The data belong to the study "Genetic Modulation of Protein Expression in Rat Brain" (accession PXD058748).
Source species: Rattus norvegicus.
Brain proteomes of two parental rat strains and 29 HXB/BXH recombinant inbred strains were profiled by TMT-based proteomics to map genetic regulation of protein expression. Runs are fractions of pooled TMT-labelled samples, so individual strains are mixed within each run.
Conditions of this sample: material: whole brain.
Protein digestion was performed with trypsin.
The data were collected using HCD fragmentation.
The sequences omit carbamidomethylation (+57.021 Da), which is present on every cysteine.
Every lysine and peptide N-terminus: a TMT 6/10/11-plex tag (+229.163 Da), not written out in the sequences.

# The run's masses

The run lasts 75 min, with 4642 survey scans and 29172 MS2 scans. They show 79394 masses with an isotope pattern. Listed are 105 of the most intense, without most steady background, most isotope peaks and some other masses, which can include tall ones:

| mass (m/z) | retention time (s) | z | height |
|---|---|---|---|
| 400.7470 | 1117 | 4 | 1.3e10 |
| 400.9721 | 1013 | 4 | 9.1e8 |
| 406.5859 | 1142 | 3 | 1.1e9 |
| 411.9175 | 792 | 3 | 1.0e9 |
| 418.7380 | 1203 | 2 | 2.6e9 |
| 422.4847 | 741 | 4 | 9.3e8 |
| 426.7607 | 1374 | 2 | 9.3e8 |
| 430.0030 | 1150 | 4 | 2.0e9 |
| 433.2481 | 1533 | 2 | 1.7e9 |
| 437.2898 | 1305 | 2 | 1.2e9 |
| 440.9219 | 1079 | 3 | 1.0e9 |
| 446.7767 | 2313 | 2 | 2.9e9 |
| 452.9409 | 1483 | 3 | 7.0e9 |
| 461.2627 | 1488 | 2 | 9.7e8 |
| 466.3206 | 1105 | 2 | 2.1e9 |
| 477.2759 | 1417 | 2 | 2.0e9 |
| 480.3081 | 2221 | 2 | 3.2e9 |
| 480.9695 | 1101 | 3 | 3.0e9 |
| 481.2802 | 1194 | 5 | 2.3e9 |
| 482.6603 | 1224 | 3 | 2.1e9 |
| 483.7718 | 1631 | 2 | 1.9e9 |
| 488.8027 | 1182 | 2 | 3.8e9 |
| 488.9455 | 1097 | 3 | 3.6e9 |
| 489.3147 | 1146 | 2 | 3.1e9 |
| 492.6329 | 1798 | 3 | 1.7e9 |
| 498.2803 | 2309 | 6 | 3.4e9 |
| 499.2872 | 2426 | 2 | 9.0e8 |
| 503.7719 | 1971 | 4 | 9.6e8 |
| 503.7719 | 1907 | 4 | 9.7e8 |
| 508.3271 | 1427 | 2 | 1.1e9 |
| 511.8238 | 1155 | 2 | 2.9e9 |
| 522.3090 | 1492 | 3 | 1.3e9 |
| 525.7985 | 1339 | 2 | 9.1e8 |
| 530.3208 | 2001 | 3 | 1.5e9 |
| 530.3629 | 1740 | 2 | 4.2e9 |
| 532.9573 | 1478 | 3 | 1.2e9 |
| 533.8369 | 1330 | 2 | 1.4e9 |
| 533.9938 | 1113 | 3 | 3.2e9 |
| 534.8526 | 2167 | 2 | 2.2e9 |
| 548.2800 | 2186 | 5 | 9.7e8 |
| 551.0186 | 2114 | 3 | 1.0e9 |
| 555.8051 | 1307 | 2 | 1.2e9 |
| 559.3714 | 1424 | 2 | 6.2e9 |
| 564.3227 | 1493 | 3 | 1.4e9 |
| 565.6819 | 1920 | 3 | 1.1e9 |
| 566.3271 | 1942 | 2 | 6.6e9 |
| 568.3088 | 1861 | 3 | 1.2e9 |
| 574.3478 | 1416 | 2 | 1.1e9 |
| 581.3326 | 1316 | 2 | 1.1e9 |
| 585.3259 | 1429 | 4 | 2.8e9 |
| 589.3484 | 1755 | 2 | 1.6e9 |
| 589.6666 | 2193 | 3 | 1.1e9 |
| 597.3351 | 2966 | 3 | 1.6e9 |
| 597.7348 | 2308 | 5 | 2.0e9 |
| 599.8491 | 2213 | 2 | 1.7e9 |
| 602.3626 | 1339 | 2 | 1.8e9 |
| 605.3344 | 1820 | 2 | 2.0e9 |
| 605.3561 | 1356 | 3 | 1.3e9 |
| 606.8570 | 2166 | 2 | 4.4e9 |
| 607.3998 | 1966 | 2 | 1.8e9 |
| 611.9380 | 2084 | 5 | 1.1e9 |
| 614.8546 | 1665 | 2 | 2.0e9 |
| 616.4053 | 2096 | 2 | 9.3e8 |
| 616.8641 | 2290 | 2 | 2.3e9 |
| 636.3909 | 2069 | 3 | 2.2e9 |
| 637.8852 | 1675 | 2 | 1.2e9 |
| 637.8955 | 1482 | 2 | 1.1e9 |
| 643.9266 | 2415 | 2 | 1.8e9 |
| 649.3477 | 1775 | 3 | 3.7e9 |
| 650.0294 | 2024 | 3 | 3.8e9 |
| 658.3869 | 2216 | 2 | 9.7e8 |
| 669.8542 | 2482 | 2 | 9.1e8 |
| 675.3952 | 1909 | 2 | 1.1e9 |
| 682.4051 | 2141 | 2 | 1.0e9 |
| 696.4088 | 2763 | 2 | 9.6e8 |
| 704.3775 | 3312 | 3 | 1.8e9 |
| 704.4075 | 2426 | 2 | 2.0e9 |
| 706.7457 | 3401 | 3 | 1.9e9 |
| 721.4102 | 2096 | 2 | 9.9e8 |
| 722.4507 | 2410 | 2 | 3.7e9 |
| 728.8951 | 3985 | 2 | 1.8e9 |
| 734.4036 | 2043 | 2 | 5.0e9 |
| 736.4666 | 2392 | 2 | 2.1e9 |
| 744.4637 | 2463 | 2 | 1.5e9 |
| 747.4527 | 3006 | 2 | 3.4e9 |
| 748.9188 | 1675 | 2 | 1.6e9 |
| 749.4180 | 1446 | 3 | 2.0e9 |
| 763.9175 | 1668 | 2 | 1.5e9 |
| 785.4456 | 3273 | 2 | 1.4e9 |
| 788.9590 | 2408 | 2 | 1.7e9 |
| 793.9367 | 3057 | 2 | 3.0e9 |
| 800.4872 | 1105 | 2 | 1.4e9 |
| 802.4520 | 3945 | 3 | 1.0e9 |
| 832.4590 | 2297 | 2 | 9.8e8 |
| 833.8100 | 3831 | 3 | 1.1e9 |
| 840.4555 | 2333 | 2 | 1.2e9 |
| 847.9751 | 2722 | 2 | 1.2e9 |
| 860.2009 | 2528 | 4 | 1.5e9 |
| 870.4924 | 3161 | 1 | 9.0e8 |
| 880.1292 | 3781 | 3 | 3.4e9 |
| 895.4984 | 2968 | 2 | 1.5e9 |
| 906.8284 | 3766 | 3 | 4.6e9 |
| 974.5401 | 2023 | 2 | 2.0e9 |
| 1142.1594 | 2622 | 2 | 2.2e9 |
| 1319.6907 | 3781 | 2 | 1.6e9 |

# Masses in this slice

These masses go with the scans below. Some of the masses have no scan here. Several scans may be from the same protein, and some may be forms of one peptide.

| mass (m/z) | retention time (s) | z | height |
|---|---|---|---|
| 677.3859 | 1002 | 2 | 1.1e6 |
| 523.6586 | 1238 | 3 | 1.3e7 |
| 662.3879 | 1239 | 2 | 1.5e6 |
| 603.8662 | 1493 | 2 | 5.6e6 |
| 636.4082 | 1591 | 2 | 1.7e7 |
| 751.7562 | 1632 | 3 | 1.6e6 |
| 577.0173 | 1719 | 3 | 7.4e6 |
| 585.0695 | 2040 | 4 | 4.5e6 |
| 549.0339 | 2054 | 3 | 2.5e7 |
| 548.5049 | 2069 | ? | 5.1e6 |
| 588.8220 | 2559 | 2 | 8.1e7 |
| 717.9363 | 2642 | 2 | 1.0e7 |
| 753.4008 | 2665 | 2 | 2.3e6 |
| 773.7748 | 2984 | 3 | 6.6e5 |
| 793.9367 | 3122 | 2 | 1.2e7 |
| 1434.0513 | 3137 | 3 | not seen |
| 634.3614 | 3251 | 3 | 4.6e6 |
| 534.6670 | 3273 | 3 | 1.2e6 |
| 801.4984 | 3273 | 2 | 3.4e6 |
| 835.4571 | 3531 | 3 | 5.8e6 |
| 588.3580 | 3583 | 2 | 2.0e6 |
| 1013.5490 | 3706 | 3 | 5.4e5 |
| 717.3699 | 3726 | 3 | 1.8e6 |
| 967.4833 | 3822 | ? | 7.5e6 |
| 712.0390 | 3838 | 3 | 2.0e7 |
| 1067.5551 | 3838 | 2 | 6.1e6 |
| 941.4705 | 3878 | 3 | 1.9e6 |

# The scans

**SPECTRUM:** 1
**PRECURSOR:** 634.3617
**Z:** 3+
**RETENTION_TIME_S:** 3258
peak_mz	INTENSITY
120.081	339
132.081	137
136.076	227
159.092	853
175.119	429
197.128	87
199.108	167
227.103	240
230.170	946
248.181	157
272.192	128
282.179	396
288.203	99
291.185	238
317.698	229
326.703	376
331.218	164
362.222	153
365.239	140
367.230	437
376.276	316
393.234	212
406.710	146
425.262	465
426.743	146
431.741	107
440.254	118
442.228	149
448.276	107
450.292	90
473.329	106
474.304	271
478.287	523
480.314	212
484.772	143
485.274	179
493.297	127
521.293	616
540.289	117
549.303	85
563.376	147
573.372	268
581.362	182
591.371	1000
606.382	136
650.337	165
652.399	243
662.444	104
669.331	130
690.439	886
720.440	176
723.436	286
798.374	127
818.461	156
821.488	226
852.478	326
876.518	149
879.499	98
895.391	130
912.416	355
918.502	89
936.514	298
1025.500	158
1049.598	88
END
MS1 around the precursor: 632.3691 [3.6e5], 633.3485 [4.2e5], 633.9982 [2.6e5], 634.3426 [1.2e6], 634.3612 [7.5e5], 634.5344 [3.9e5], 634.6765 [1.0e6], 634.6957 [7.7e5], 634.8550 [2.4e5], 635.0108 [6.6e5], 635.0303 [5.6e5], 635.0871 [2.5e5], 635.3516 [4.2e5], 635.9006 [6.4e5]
Assignments:
  120.081 imm(F)
  175.119 y1
  230.170 tag ion
  282.179 b3-H2O 2+
  291.185 b3 2+
  317.698 b4-H2O 2+
  326.703 b4 2+
  362.222 b5 2+
  367.230 b1
  426.743 b6 2+
  474.304 y4
  480.314 b2
  573.372 y5
  581.362 b3
  652.399 b4
  720.440 y6
  723.436 b5
  821.488 y7
  852.478 b6
  918.502 y8-H2O
  936.514 y8
  1049.598 y9
Proposed peptide: HITAAEIDTFVSLVR (near certain, 99%)
Further peaks fit a co-eluting peptide: TFLVWINEEDHLR/3 at m/z 634.34, with y2 288.203, y3 425.262, b2 478.287, y4 540.289, b3 591.371, y5 669.331, b4 690.439, y6 798.374, b5 876.518, y7 912.416, y8 1025.500

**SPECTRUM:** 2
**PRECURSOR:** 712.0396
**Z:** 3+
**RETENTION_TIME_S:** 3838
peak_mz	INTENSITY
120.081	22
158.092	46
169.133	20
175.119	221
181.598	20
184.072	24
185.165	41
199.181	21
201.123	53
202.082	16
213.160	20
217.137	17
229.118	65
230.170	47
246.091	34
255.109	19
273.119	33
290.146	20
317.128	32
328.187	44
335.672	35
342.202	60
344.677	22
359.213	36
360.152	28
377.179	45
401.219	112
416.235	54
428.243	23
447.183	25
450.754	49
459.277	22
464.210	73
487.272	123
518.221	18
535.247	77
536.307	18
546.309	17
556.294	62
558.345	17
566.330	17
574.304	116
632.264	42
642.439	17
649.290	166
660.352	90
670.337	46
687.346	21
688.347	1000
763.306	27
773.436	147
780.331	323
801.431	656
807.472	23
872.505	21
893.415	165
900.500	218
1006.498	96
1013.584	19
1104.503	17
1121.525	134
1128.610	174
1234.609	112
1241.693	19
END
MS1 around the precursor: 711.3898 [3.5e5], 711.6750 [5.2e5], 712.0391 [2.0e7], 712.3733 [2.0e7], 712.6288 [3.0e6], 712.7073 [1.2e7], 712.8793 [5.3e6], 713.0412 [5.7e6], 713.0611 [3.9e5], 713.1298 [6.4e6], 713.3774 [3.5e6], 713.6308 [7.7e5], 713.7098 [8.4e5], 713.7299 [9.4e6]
Assignments:
  158.092 y1-NH3
  175.119 y1
  184.072 internal-SN-H2O
  185.165 internal-LV-CO
  201.123 internal-ID-CO
  202.082 internal-SN
  213.160 internal-LV
  229.118 internal-ID
  230.170 tag ion
  246.091 internal-MN
  273.119 y2-NH3
  290.146 y2
  317.128 internal-MNA
  328.187 internal-VID
  342.202 internal-IDL
  359.213 b1
  360.152 y3-NH3
  377.179 y3
  416.235 b2
  447.183 y4-NH3
  459.277 a3
  464.210 y4
  487.272 b3
  518.221 y5-NH3
  535.247 y5
  546.309 a4
  556.294 b4-H2O
  574.304 b4
  632.264 y6-NH3
  649.290 y6
  660.352 a5
  670.337 b5-H2O
  688.347 b5
  763.306 y7-NH3
  773.436 a6
  780.331 y7
  801.431 b6
  872.505 a7
  893.415 y8
  900.500 b7
  1006.498 y9
  1013.584 b8
  1104.503 y10-NH3
  1121.525 y10
  1128.610 b9
  1234.609 y11
  1241.693 b10
Proposed peptide: EGASNLVIDLIMNASSDR (near certain, 99%)

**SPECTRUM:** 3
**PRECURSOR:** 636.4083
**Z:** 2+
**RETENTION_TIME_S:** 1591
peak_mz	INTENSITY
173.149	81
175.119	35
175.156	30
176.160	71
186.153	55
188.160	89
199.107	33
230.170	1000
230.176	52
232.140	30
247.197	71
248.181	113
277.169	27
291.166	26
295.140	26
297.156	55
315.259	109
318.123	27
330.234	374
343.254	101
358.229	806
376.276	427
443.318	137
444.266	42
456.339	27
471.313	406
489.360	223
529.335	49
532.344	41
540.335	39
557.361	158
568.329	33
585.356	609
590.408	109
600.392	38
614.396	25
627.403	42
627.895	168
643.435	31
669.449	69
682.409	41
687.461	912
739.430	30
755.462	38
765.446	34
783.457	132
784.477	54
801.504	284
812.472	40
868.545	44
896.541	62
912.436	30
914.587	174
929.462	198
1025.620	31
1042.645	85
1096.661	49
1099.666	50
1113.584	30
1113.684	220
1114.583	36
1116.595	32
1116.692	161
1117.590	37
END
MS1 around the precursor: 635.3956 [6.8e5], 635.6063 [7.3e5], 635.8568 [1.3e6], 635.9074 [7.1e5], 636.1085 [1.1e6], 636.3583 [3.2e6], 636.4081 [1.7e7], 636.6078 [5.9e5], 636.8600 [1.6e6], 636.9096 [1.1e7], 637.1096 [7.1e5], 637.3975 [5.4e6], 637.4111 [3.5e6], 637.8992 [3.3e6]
Assignments:
  199.107 internal-PT
  230.170 tag ion
  330.234 a1
  358.229 b1
  376.276 y1
  443.318 a2
  471.313 b2
  489.360 y2
  557.361 a3
  568.329 b3-NH3
  585.356 b3
  590.408 y3
  627.403 p-H2O 2+
  627.895 p-NH3 2+
  669.449 y4-H2O
  682.409 b4
  687.461 y4
  755.462 a5
  765.446 b5-H2O
  783.457 b5
  784.477 y5-NH3
  801.504 y5
  868.545 a6
  896.541 b6
  914.587 y6
Proposed peptide: QLNPTLK (near certain, 99%)

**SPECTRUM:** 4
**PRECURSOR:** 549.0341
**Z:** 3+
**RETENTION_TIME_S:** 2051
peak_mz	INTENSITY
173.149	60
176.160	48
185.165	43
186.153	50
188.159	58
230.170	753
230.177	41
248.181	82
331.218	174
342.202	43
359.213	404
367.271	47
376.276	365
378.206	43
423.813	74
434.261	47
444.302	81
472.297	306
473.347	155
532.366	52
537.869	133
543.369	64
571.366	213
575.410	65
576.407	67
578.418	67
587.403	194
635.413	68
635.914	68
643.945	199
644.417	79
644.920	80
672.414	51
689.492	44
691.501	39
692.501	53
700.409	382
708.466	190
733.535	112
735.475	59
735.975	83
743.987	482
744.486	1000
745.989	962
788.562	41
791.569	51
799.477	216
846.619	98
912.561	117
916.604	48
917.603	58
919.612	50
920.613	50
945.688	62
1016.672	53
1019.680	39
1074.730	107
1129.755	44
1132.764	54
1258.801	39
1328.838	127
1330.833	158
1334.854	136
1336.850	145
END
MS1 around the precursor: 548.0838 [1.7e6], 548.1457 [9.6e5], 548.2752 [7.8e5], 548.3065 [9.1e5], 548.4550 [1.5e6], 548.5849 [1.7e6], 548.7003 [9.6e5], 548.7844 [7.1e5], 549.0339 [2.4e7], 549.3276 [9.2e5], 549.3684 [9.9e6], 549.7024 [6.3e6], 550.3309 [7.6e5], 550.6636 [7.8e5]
Assignments:
  230.170 tag ion
  331.218 a1
  342.202 internal-LVE
  359.213 b1
  367.271 y2 2+
  376.276 y1
  423.813 y3 2+
  444.302 a2
  472.297 b2
  473.347 y4 2+
  537.869 y5 2+
  543.369 a3
  571.366 b3
  587.403 y6 2+
  635.413 b7 2+
  635.914 b7 2+ isotope
  643.945 y7 2+
  672.414 a4
  700.409 b4
  733.535 y2
  799.477 b5
  846.619 y3
  912.561 b6
  945.688 y4
  1074.730 y5
Proposed peptide: ELVEVIKK (near certain, 99%)

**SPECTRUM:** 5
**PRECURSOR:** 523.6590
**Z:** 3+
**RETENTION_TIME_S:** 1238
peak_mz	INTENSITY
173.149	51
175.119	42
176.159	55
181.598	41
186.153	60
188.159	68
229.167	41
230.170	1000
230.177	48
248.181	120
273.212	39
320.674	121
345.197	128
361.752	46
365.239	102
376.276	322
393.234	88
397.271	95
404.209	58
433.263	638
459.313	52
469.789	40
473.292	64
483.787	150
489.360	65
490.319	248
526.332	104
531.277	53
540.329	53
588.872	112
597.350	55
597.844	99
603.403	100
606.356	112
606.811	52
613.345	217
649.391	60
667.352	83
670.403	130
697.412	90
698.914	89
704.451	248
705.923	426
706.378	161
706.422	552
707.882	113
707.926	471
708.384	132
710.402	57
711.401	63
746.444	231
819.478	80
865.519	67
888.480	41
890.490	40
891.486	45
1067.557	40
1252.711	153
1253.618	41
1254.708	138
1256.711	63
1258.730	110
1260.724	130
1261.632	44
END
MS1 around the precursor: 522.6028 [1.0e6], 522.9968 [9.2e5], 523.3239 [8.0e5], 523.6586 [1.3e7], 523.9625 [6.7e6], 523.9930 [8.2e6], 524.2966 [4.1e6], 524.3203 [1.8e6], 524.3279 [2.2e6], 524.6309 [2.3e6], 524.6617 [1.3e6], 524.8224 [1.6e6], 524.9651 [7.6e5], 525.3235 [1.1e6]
Assignments:
  230.170 tag ion
  365.239 a1
  376.276 y1
  393.234 b1
  433.263 b3 2+
  473.292 y2-NH3
  483.787 b4 2+
  490.319 y2
  540.329 b5 2+
  588.872 y6 2+
  597.350 b6 2+
  603.403 y3
  704.451 y4
  819.478 y5
  865.519 b3
Proposed peptide: YKDTINK (near certain, 99%)

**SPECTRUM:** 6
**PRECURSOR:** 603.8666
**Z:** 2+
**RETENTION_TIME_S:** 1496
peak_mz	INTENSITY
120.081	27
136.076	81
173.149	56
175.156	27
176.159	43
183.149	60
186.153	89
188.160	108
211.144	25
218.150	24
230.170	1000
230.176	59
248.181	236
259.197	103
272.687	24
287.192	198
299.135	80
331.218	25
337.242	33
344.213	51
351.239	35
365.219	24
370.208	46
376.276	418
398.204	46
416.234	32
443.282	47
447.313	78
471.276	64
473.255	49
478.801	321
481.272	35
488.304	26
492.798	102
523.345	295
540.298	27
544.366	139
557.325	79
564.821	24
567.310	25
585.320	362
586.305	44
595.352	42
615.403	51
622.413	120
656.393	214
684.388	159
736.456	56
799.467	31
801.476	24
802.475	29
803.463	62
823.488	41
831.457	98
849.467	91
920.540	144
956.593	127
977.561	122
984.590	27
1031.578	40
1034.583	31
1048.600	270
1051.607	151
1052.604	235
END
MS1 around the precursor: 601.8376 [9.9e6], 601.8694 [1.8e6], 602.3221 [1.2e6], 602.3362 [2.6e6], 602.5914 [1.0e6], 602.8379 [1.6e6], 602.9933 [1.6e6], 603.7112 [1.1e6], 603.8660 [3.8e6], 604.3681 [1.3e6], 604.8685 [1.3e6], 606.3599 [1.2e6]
Assignments:
  120.081 imm(F)
  230.170 tag ion
  259.197 a1
  287.192 b1
  299.135 internal-PSN
  376.276 y1
  398.204 internal-PSNV
  443.282 a3
  471.276 b3
  523.345 y2
  557.325 a4
  567.310 b4-H2O
  585.320 b4
  595.352 p-NH3 2+
  622.413 y3
  656.393 a5
  684.388 b5
  736.456 y4
  803.463 a6
  823.488 y5
  831.457 b6
  920.540 y6
Proposed peptide: GPSNVFK (near certain, 99%)

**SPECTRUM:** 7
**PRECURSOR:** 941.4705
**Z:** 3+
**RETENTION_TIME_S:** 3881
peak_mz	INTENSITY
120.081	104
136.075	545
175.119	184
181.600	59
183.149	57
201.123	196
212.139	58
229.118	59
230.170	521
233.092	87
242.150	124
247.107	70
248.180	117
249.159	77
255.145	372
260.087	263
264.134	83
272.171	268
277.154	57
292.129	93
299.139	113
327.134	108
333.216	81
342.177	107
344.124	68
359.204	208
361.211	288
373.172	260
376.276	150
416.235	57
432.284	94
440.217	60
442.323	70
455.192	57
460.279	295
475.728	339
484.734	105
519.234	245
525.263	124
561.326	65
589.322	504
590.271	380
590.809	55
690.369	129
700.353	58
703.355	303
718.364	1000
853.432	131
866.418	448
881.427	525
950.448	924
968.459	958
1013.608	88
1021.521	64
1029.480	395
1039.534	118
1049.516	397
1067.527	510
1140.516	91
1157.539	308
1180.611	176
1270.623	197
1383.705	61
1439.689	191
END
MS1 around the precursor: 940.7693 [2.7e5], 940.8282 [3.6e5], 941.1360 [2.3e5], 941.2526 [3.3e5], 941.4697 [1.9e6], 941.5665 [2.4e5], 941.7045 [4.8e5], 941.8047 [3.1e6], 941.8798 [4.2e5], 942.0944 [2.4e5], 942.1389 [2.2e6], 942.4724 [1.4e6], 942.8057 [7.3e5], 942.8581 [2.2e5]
Assignments:
  136.075 imm(Y)
  175.119 y1
  201.123 internal-LS
  229.118 internal-VE
  230.170 tag ion
  242.150 internal-LQ
  249.159 internal-YL-CO
  255.145 y2-NH3
  260.087 internal-SGD
  264.134 internal-QY-CO
  272.171 y2
  277.154 internal-YL
  292.129 internal-QY
  299.139 internal-YY-CO
  327.134 internal-YY
  333.216 a1
  342.177 y3-NH3
  359.204 y3
  361.211 b1
  373.172 internal-LSGD
  432.284 a2
  440.217 internal-YYL
  455.192 internal-QYY
  460.279 b2
  519.234 y4
  561.326 a3
  589.322 b3
  590.271 y5
  690.369 a4
  700.353 b4-H2O
  703.355 y6
  718.364 b4
  853.432 a5
  866.418 y7
  881.427 b5
  950.448 b6-H2O
  968.459 b6
  1029.480 y8
  1039.534 a7
  1049.516 b7-H2O
  1067.527 b7
  1140.516 y9-NH3
  1157.539 y9
  1180.611 b8
  1270.623 y10
  1383.705 y11
  1439.689 b11
Proposed peptide: MVEEYSVLSGDILQYYLACSPR (near certain, 99%)

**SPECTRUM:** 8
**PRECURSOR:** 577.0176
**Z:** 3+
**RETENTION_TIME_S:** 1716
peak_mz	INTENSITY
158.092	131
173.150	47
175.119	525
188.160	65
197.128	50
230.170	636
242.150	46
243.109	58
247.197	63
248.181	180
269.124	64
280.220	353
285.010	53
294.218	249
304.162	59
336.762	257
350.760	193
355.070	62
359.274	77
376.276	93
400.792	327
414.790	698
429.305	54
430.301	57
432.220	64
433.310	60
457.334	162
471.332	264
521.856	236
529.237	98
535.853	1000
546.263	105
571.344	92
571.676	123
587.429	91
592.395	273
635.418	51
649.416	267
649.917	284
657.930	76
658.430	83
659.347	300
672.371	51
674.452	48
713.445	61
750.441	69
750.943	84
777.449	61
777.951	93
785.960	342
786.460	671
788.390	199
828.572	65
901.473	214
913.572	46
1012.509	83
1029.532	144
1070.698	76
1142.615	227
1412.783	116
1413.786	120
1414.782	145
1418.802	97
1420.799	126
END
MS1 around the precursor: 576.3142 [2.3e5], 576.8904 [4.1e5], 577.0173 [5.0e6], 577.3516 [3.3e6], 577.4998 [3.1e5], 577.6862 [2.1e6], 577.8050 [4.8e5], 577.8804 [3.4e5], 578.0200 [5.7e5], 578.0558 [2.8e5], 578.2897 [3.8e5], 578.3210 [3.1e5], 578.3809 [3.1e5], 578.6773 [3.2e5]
Assignments:
  158.092 y1-NH3
  175.119 y1
  230.170 tag ion
  242.150 internal-LQ
  243.109 internal-NQ
  294.218 b1 2+
  304.162 y2
  350.760 b2 2+
  414.790 b3 2+
  432.220 y3
  471.332 b4 2+
  529.237 y4-NH3
  535.853 b5 2+
  546.263 y4
  571.344 p-NH3 3+
  571.676 p-NH3 3+ isotope
  587.429 b1
  592.395 b6 2+
  649.416 b7 2+
  649.917 b7 2+ isotope
  659.347 y5
  713.445 b8 2+
  788.390 y6
  828.572 b3
  901.473 y7
  1012.509 y8-NH3
  1029.532 y8
  1070.698 b5
  1142.615 y9
Proposed peptide: KLQLELNQER (near certain, 99%)

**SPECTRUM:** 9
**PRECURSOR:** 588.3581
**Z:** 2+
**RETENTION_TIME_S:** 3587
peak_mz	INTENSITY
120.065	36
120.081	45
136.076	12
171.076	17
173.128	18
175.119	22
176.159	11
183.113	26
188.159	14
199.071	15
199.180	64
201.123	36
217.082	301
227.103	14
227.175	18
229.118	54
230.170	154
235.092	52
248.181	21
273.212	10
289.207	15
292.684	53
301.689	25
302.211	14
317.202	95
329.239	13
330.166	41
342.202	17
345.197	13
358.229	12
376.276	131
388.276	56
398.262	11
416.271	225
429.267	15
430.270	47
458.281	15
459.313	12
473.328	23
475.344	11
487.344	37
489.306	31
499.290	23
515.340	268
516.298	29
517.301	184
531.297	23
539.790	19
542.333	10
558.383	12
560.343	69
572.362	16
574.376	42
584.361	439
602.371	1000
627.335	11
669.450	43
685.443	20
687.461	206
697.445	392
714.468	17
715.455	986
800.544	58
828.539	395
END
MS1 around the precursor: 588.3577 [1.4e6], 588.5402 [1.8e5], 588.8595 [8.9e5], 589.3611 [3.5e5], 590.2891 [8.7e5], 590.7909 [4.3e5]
Assignments:
  120.065 y1
  173.128 internal-SL-CO
  183.113 internal-SL-H2O
  199.180 internal-LL-CO
  201.123 internal-SL
  217.082 y2-H2O
  227.175 internal-LL
  229.118 internal-ID
  230.170 tag ion
  235.092 y2
  289.207 a1
  317.202 b1
  330.166 y3-H2O
  342.202 internal-LID
  388.276 a2
  398.262 b2-H2O
  416.271 b2
  487.344 a3
  515.340 b3
  574.376 a4
  584.361 b4-H2O
  602.371 b4
  687.461 a5
  697.445 b5-H2O
  715.455 b5
  800.544 a6
  828.539 b6
Proposed peptide: SVVSLLIDT (near certain, 99%)

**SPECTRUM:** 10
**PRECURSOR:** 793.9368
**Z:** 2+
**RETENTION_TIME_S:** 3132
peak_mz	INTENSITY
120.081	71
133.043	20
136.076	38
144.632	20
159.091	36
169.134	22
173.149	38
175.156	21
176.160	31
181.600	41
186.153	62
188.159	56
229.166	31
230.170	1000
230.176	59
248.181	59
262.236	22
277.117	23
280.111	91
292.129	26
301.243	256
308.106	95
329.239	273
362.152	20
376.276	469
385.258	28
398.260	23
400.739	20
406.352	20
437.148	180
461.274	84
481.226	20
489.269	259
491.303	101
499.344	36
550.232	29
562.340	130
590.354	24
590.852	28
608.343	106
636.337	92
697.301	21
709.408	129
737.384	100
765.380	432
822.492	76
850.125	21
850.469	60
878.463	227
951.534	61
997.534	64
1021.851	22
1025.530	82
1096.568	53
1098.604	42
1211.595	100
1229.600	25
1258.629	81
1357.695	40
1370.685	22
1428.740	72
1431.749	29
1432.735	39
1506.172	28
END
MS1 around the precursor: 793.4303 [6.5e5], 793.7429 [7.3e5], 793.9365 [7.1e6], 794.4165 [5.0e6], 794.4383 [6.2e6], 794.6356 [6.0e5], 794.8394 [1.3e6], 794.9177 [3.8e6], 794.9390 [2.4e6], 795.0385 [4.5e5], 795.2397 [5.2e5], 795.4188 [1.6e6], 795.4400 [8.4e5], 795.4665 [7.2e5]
Assignments:
  120.081 imm(F)
  133.043 imm(C(cam))
  230.170 tag ion
  277.117 internal-FE
  280.111 internal-CF-CO
  301.243 a1
  308.106 internal-CF
  329.239 b1
  376.276 y1
  437.148 internal-CFE
  461.274 a2
  489.269 b2
  491.303 y2
  550.232 internal-CFEL
  562.340 y3
  608.343 a3
  636.337 b3
  709.408 y4
  737.384 a4
  765.380 b4
  822.492 y5
  850.469 a5
  878.463 b5
  951.534 y6
  997.534 a6
  1025.530 b6
  1096.568 b7
  1098.604 y7
  1211.595 b8
  1258.629 y8
Proposed peptide: VCFELFADK (near certain, 99%)

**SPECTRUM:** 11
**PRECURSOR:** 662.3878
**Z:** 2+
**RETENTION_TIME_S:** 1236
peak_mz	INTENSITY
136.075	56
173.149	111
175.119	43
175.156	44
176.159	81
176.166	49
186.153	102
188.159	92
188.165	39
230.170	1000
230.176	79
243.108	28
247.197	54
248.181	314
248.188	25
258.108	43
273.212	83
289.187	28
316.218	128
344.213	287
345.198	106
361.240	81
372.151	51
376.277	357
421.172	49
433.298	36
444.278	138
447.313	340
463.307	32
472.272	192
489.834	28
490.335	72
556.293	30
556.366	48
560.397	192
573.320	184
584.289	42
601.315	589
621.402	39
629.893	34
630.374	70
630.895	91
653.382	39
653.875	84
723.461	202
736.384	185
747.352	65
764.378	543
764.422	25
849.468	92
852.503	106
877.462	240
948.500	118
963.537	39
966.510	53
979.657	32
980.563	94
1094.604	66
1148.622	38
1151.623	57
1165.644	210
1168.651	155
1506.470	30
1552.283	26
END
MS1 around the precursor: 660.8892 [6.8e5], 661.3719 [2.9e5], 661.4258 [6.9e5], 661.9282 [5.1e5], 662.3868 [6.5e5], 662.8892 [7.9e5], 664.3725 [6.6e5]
Assignments:
  136.075 imm(Y)
  230.170 tag ion
  258.108 internal-QE
  316.218 a1
  344.213 b1
  376.277 y1
  421.172 internal-QEY
  444.278 a2
  447.313 y2
  472.272 b2
  560.397 y3
  573.320 a3
  584.289 b3-NH3
  601.315 b3
  653.382 p-H2O 2+
  653.875 p-NH3 2+
  723.461 y4
  736.384 a4
  747.352 b4-NH3
  764.378 b4
  849.468 a5
  852.503 y5
  877.462 b5
  948.500 b6
  963.537 y6-NH3
  980.563 y6
Proposed peptide: NQEYIAK (near certain, 99%)

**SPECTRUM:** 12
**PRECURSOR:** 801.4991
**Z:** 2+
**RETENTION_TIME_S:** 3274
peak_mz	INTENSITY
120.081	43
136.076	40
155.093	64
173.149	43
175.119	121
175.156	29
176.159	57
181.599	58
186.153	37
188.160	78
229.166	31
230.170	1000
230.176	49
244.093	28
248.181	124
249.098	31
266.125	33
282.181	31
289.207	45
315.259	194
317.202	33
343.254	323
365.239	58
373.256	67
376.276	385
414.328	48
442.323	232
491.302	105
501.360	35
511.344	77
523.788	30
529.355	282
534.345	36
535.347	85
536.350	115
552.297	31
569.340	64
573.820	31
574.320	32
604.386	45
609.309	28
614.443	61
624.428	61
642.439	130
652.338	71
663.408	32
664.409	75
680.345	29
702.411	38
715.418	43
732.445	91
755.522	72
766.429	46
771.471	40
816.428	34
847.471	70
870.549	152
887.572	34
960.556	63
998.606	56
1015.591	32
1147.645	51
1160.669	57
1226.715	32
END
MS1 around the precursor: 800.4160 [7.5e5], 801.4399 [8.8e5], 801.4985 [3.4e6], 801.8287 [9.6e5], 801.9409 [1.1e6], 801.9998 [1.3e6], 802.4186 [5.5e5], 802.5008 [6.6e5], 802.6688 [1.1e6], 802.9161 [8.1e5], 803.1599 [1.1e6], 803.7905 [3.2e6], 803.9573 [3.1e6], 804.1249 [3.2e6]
Assignments:
  230.170 tag ion
  244.093 internal-DQ
  315.259 a1
  343.254 b1
  376.276 y1
  414.328 a2
  442.323 b2
  491.302 y2
  501.360 a3
  511.344 b3-H2O
  529.355 b3
  604.386 y3
  614.443 a4
  624.428 b4-H2O
  642.439 b4
  715.418 y4-NH3
  732.445 y4
  755.522 b5
  847.471 y5
  870.549 b6
  960.556 y6
  998.606 b7
  1160.669 y8
  1226.715 b9
Proposed peptide: LVSIIDQIDK (near certain, 99%)

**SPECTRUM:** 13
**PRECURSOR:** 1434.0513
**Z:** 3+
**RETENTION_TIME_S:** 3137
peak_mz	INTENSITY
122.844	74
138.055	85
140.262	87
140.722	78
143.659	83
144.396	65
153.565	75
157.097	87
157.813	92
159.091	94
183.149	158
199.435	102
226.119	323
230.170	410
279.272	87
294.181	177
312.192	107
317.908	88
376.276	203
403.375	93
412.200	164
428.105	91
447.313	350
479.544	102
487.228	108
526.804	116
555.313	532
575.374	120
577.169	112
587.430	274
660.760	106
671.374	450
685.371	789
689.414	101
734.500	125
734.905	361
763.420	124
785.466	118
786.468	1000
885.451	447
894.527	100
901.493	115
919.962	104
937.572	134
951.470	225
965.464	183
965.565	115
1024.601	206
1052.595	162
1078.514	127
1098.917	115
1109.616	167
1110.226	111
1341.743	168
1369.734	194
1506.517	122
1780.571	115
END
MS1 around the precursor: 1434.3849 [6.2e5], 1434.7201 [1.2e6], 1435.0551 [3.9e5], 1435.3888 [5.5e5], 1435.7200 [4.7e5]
Assignments:
  157.097 internal-VG
  159.091 imm(W)
  226.119 internal-PQ
  230.170 tag ion
  294.181 internal-PIT-H2O
  312.192 internal-PIT
  376.276 y1
  412.200 internal-PQW
  447.313 y2
  526.804 b5 2+
  555.313 b6 2+
  575.374 y3
  587.430 b1
  685.371 b8 2+
  689.414 y4
  734.500 b2
  734.905 b9 2+
  763.420 b10 2+
  786.468 y5
  885.451 b12 2+
  894.527 b3
  901.493 y6
  937.572 a4
  965.464 b13 2+
  965.565 b4
  1024.601 a5
  1052.595 b5
  1109.616 b6
  1341.743 a8
  1369.734 b8
Proposed peptide: KFCASGPYVGEDCPQWMVPITISTSEDPNQAK (near certain, 99%)

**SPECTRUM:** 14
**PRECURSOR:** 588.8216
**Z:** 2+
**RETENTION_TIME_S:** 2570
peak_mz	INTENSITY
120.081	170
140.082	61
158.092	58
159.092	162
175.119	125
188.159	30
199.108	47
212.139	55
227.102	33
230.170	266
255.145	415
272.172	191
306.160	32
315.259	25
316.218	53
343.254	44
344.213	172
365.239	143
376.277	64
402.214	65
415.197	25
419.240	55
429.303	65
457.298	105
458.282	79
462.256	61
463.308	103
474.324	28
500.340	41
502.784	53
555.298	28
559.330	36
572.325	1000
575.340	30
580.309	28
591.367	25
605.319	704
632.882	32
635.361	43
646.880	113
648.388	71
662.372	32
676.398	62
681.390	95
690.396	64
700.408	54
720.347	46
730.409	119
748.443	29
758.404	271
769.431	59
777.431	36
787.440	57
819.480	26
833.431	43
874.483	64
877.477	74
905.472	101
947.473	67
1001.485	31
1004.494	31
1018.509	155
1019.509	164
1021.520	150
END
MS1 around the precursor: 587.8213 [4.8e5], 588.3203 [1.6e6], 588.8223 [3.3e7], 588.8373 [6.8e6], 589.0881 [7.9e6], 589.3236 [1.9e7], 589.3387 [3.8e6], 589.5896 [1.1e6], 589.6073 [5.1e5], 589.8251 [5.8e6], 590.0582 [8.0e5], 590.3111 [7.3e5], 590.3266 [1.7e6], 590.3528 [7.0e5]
Assignments:
  120.081 imm(F)
  158.092 y1-NH3
  159.092 imm(W)
  175.119 y1
  230.170 tag ion
  255.145 y2-NH3
  272.172 y2
  316.218 a1
  344.213 b1
  402.214 y3-NH3
  415.197 internal-LDW
  419.240 y3
  429.303 a2
  457.298 b2
  555.298 b3-NH3
  572.325 b3
  580.309 p-NH3 2+
  605.319 y4
  720.347 y5
  730.409 a4
  758.404 b4
  833.431 y6
  877.477 a5
  905.472 b5
Proposed peptide: NLDWFPR (near certain, 99%)

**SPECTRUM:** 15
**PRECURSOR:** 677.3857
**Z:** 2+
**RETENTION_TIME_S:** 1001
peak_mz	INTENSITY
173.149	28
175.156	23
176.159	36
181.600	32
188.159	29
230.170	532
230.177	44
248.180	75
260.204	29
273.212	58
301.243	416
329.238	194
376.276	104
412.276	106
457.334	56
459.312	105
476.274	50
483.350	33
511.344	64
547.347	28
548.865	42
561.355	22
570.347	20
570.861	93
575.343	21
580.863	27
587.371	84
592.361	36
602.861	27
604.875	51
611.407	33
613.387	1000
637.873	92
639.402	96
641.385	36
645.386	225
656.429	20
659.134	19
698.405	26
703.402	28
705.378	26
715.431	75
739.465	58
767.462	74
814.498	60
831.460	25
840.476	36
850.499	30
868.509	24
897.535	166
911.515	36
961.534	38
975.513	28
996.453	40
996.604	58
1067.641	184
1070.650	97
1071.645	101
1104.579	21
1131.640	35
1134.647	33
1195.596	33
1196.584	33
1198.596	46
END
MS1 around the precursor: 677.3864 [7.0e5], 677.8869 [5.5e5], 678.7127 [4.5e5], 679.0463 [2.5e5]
Assignments:
  230.170 tag ion
  301.243 a1
  329.238 b1
  376.276 y1
  412.276 b2-CH4SO
  459.312 y2-CH4SO
  476.274 b2
  511.344 b3-CH4SO
  547.347 a3
  575.343 b3
  587.371 y3-CH4SO
  639.402 b4-CH4SO
  645.386 p-CH4SO 2+
  703.402 b4
  715.431 y4-CH4SO
  767.462 b5-CH4SO
  814.498 y5-CH4SO
  831.460 b5
  961.534 y6-CH4SO
Proposed peptide: VM[Oxidation]VQQM[Oxidation]K (near certain, 99%)

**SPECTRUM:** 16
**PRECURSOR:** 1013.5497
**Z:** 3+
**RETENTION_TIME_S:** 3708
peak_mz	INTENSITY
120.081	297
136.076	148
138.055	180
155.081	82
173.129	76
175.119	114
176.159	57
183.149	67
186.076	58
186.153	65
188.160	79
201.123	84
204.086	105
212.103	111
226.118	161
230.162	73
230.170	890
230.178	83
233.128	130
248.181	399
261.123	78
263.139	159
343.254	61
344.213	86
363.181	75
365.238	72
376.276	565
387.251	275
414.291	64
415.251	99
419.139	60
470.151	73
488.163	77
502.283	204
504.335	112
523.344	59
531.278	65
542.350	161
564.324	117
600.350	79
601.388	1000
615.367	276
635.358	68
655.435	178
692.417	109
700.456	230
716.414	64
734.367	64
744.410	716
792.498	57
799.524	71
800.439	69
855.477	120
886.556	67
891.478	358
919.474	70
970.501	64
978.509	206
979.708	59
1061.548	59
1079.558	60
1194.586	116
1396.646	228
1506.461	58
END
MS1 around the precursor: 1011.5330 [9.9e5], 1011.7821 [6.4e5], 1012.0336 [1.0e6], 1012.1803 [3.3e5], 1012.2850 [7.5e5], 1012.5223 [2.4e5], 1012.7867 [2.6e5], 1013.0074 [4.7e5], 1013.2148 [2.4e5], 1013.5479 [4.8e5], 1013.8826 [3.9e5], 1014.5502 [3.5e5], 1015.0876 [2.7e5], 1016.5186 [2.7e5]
Assignments:
  120.081 imm(F)
  173.129 internal-SL-CO
  201.123 internal-SL
  226.118 internal-PQ
  230.170 tag ion
  344.213 b1
  376.276 y1
  415.251 b2
  419.139 internal-TDSD
  502.283 b3
  504.335 y2
  601.388 y3
  615.367 b4
  700.456 y4
  716.414 a5
  744.410 b5
  799.524 y5
  886.556 y6
  891.478 b6
  978.509 b7
  1061.548 b8-H2O
  1079.558 b8
  1194.586 b9
  1396.646 b11
Proposed peptide: NASLEFSTDSDLLSSLGSVSVVPQK (near certain, 99%)

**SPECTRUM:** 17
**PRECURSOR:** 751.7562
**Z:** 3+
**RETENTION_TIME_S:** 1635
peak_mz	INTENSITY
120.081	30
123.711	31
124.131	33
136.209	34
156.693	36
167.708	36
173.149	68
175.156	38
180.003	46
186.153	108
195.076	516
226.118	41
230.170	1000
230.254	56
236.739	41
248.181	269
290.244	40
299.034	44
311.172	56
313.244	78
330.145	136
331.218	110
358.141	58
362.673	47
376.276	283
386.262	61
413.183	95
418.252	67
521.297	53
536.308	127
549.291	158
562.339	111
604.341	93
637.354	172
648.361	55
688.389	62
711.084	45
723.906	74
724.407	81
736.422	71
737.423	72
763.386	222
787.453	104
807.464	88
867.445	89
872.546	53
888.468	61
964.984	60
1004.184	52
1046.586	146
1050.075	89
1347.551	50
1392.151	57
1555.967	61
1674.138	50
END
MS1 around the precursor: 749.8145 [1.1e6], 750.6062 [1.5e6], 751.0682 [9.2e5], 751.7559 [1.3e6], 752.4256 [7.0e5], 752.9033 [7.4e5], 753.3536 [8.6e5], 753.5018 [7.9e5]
Assignments:
  230.170 tag ion
  311.172 internal-PAAA
  331.218 b1
  376.276 y1
  418.252 b2
  521.297 a3
  536.308 y2
  549.291 b3
  604.341 b7 2+
  637.354 y3
  648.361 b4
  688.389 b9 2+
  723.906 b10 2+
  724.407 b10 2+ isotope
  736.422 y4
  737.423 y10-NH3 2+
  763.386 b5
  807.464 y5
  1046.586 y8
Proposed peptide: TSMVDSKPAAAVTCK (near certain, 99%)

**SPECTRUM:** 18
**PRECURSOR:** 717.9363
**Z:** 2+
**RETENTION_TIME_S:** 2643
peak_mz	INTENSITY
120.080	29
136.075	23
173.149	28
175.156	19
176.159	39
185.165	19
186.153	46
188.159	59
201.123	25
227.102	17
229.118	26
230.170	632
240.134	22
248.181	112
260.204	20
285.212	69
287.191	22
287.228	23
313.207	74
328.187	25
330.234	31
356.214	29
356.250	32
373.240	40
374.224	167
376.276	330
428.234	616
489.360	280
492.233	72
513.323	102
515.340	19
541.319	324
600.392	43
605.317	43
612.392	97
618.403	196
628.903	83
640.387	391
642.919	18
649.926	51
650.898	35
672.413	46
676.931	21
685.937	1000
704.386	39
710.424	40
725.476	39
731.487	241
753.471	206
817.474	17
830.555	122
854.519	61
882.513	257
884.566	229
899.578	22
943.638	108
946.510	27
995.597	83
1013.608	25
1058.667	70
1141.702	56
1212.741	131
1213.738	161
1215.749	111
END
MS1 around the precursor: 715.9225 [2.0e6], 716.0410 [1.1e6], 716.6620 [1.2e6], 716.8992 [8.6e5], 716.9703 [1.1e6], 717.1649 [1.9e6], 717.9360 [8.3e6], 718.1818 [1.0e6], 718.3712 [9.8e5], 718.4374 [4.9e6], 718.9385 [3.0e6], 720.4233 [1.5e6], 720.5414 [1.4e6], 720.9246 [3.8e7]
Assignments:
  230.170 tag ion
  328.187 internal-DLV
  376.276 y1
  428.234 b2-CH4SO
  489.360 y2
  492.233 b2
  541.319 b3-CH4SO
  600.392 y3-H2O
  605.317 b3
  618.403 y3
  640.387 b4-CH4SO
  685.937 p-CH4SO 2+
  704.386 b4
  731.487 y4
  753.471 b5-CH4SO
  817.474 b5
  830.555 y5
  882.513 b6-CH4SO
  943.638 y6
  946.510 b6
  995.597 b7-CH4SO
  1058.667 y7
Proposed peptide: M[Oxidation]DLVLELK (near certain, 99%)

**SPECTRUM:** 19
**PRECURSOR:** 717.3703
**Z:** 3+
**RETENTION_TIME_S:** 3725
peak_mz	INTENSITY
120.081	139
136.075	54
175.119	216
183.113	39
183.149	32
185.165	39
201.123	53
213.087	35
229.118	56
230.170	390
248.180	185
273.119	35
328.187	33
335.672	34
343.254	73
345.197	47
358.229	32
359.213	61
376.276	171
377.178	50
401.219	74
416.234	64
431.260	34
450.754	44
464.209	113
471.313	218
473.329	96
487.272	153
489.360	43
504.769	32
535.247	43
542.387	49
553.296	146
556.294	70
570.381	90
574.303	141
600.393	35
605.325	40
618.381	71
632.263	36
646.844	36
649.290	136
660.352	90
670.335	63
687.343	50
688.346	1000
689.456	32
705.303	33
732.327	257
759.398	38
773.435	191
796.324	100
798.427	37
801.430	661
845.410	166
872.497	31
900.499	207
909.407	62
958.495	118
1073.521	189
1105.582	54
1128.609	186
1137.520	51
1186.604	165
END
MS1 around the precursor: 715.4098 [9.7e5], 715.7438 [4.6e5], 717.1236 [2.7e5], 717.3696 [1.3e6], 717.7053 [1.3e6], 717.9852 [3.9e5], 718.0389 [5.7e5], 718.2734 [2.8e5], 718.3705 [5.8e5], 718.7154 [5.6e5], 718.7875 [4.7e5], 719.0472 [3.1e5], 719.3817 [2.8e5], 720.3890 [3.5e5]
Relative to scan 2, this peptide measures about 15.99 Da heavier. The peaks in common include scan 2's b6, b7, b9, y1, y3, y4, y5 and y6. Moved by the same mass: scan 2's y7 to 796.324, y8 to 909.407, y10 to 1137.520.
Assignments:
  175.119 y1
  201.123 internal-ID-CO
  229.118 internal-ID
  230.170 tag ion
  273.119 y2-NH3
  328.187 internal-VID
  359.213 b1
  377.178 y3
  416.234 b2
  464.209 y4
  487.272 b3
  535.247 y5
  556.294 b4-H2O
  574.303 b4
  632.263 y6-NH3
  649.290 y6
  660.352 a5
  670.335 b5-H2O
  688.346 b5
  732.327 y7-CH4SO
  773.435 a6
  796.324 y7
  801.430 b6
  845.410 y8-CH4SO
  900.499 b7
  909.407 y8
  958.495 y9-CH4SO
  1073.521 y10-CH4SO
  1128.609 b9
  1137.520 y10
  1186.604 y11-CH4SO
Proposed peptide: EGASNLVIDLIM[Oxidation]NASSDR (near certain, 99%)

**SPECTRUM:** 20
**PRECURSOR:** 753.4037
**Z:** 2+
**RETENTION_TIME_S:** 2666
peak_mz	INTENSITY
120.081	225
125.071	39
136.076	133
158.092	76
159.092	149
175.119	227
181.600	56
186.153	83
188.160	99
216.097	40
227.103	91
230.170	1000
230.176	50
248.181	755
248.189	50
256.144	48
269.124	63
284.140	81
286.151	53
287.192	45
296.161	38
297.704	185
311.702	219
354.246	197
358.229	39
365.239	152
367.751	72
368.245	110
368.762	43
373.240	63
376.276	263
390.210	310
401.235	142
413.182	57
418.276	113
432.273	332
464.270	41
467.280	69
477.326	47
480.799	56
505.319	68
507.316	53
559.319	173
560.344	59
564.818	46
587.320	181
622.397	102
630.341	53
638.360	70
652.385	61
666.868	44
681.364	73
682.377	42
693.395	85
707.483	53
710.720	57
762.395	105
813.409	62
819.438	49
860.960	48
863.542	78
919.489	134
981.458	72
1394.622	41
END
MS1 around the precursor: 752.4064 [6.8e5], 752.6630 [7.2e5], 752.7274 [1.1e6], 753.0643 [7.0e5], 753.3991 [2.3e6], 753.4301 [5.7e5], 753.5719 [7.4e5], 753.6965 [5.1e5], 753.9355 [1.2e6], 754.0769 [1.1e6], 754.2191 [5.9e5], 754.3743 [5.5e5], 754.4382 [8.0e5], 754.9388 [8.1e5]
Assignments:
  159.092 imm(W)
  230.170 tag ion
  287.192 b1
  373.240 a2
  376.276 y1
  401.235 b2
  507.316 y2
  559.319 a3
  587.320 b3
  693.395 y3
  813.409 b5
  919.489 y5
Proposed peptide: GNWPEWMK (very likely, 85%)

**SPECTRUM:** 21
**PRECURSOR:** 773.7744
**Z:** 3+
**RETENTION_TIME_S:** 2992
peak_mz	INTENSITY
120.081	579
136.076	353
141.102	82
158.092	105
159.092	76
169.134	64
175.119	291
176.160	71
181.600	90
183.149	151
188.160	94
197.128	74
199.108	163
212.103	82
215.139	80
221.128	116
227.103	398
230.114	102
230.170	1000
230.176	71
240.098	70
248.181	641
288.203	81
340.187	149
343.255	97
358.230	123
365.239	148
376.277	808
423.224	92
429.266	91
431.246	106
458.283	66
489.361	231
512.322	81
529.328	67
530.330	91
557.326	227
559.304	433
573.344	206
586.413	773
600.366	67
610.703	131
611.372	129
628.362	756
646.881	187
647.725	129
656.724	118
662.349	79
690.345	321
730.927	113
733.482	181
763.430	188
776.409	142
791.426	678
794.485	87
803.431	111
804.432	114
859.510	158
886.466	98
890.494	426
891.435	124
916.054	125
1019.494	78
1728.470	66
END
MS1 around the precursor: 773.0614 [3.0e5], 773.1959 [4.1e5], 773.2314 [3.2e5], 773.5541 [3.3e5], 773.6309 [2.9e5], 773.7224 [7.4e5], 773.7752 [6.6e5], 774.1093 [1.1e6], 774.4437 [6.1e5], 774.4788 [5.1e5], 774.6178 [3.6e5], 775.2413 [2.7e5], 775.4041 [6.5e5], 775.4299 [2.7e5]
Assignments:
  120.081 imm(F)
  136.076 imm(Y)
  230.170 tag ion
  340.187 internal-PEL
  358.230 b1
  376.277 y1
  429.266 b2
  489.361 y2
  529.328 a4
  557.326 b4
  586.413 y3
  600.366 a5
  628.362 b5
  733.482 y4
  763.430 a6
  791.426 b6
  890.494 b7
Proposed peptide: QAGAAYVPELTQQFPLK (near certain, 99%)

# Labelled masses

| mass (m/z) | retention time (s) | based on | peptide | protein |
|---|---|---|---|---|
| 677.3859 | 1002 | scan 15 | VM[Oxidation]VQQM[Oxidation]K | Plcl1 |
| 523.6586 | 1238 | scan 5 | YKDTINK | Rock1 |
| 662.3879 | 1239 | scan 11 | NQEYIAK | Itpr1 (or a close relative) |
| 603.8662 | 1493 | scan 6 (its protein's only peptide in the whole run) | GPSNVFK | Mtrex (rests on one peptide) |
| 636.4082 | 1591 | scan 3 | QLNPTLK | Plcl1 |
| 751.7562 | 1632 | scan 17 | TSMVDSKPAAAVTCK | Bod1l1 |
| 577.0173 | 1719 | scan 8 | KLQLELNQER | Rock1 |
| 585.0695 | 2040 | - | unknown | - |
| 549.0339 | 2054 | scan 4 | ELVEVIKK | Itpr1 |
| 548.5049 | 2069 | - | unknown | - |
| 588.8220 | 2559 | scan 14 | NLDWFPR | Itpr1 (or a close relative) |
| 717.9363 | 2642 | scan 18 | M[Oxidation]DLVLELK | Itpr1 |
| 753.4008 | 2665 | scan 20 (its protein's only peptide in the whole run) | GNWPEWMK | Unc80 (rests on one peptide) |
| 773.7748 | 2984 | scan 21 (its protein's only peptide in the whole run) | QAGAAYVPELTQQFPLK | Dennd2a (rests on one peptide) |
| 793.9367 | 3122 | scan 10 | VCFELFADK | Ppia |
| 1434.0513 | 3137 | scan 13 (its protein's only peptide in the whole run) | KFCASGPYVGEDCPQWMVPITISTSEDPNQAK | Npepps (rests on one peptide) |
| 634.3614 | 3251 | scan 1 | HITAAEIDTFVSLVR | Itpr1 |
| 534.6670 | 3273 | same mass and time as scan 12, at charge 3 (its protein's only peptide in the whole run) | LVSIIDQIDK | Rsph9 (rests on one peptide) |
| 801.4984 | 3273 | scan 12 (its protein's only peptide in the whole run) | LVSIIDQIDK | Rsph9 (rests on one peptide) |
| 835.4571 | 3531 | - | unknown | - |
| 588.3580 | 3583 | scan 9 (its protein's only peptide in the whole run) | SVVSLLIDT | Frmd5 (rests on one peptide) |
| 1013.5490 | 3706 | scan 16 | NASLEFSTDSDLLSSLGSVSVVPQK | Bod1l1 |
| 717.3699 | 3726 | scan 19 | EGASNLVIDLIM[Oxidation]NASSDR | Itpr1 |
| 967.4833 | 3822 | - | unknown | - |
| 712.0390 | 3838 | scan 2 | EGASNLVIDLIMNASSDR | Itpr1 |
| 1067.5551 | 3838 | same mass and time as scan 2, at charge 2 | EGASNLVIDLIMNASSDR | Itpr1 |
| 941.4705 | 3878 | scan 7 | MVEEYSVLSGDILQYYLACSPR | Ttyh3 |

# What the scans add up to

- Scans 1, 2, 4, 11, 14, 18 and 19: 6 peptides of Inositol 1,4,5-trisphosphate-gated calcium channel ITPR1 (Itpr1, P29994). These scans cover residues 570-576, 609-623, 1802-1819, 2082-2089, 2120-2127 and 2671-2677 of its 2750 residues. 2 of the peptides could also come from a close relative.
- Scans 3 and 15: 2 peptides of Inactive phospholipase C-like protein 1 (Plcl1, Q62688). These scans cover residues 271-277 and 503-509 of its 1096 residues.
- Scans 5 and 8: 2 peptides of Rho-associated protein kinase 1 (Rock1, Q63644). These scans cover residues 59-65 and 1036-1045 of its 1369 residues.
- Scans 16 and 17: 2 peptides of Biorientation of chromosomes in cell division 1-like 1 (Bod1l1, M0RC54). These scans cover residues 1163-1177 and 1266-1290 of its 3039 residues.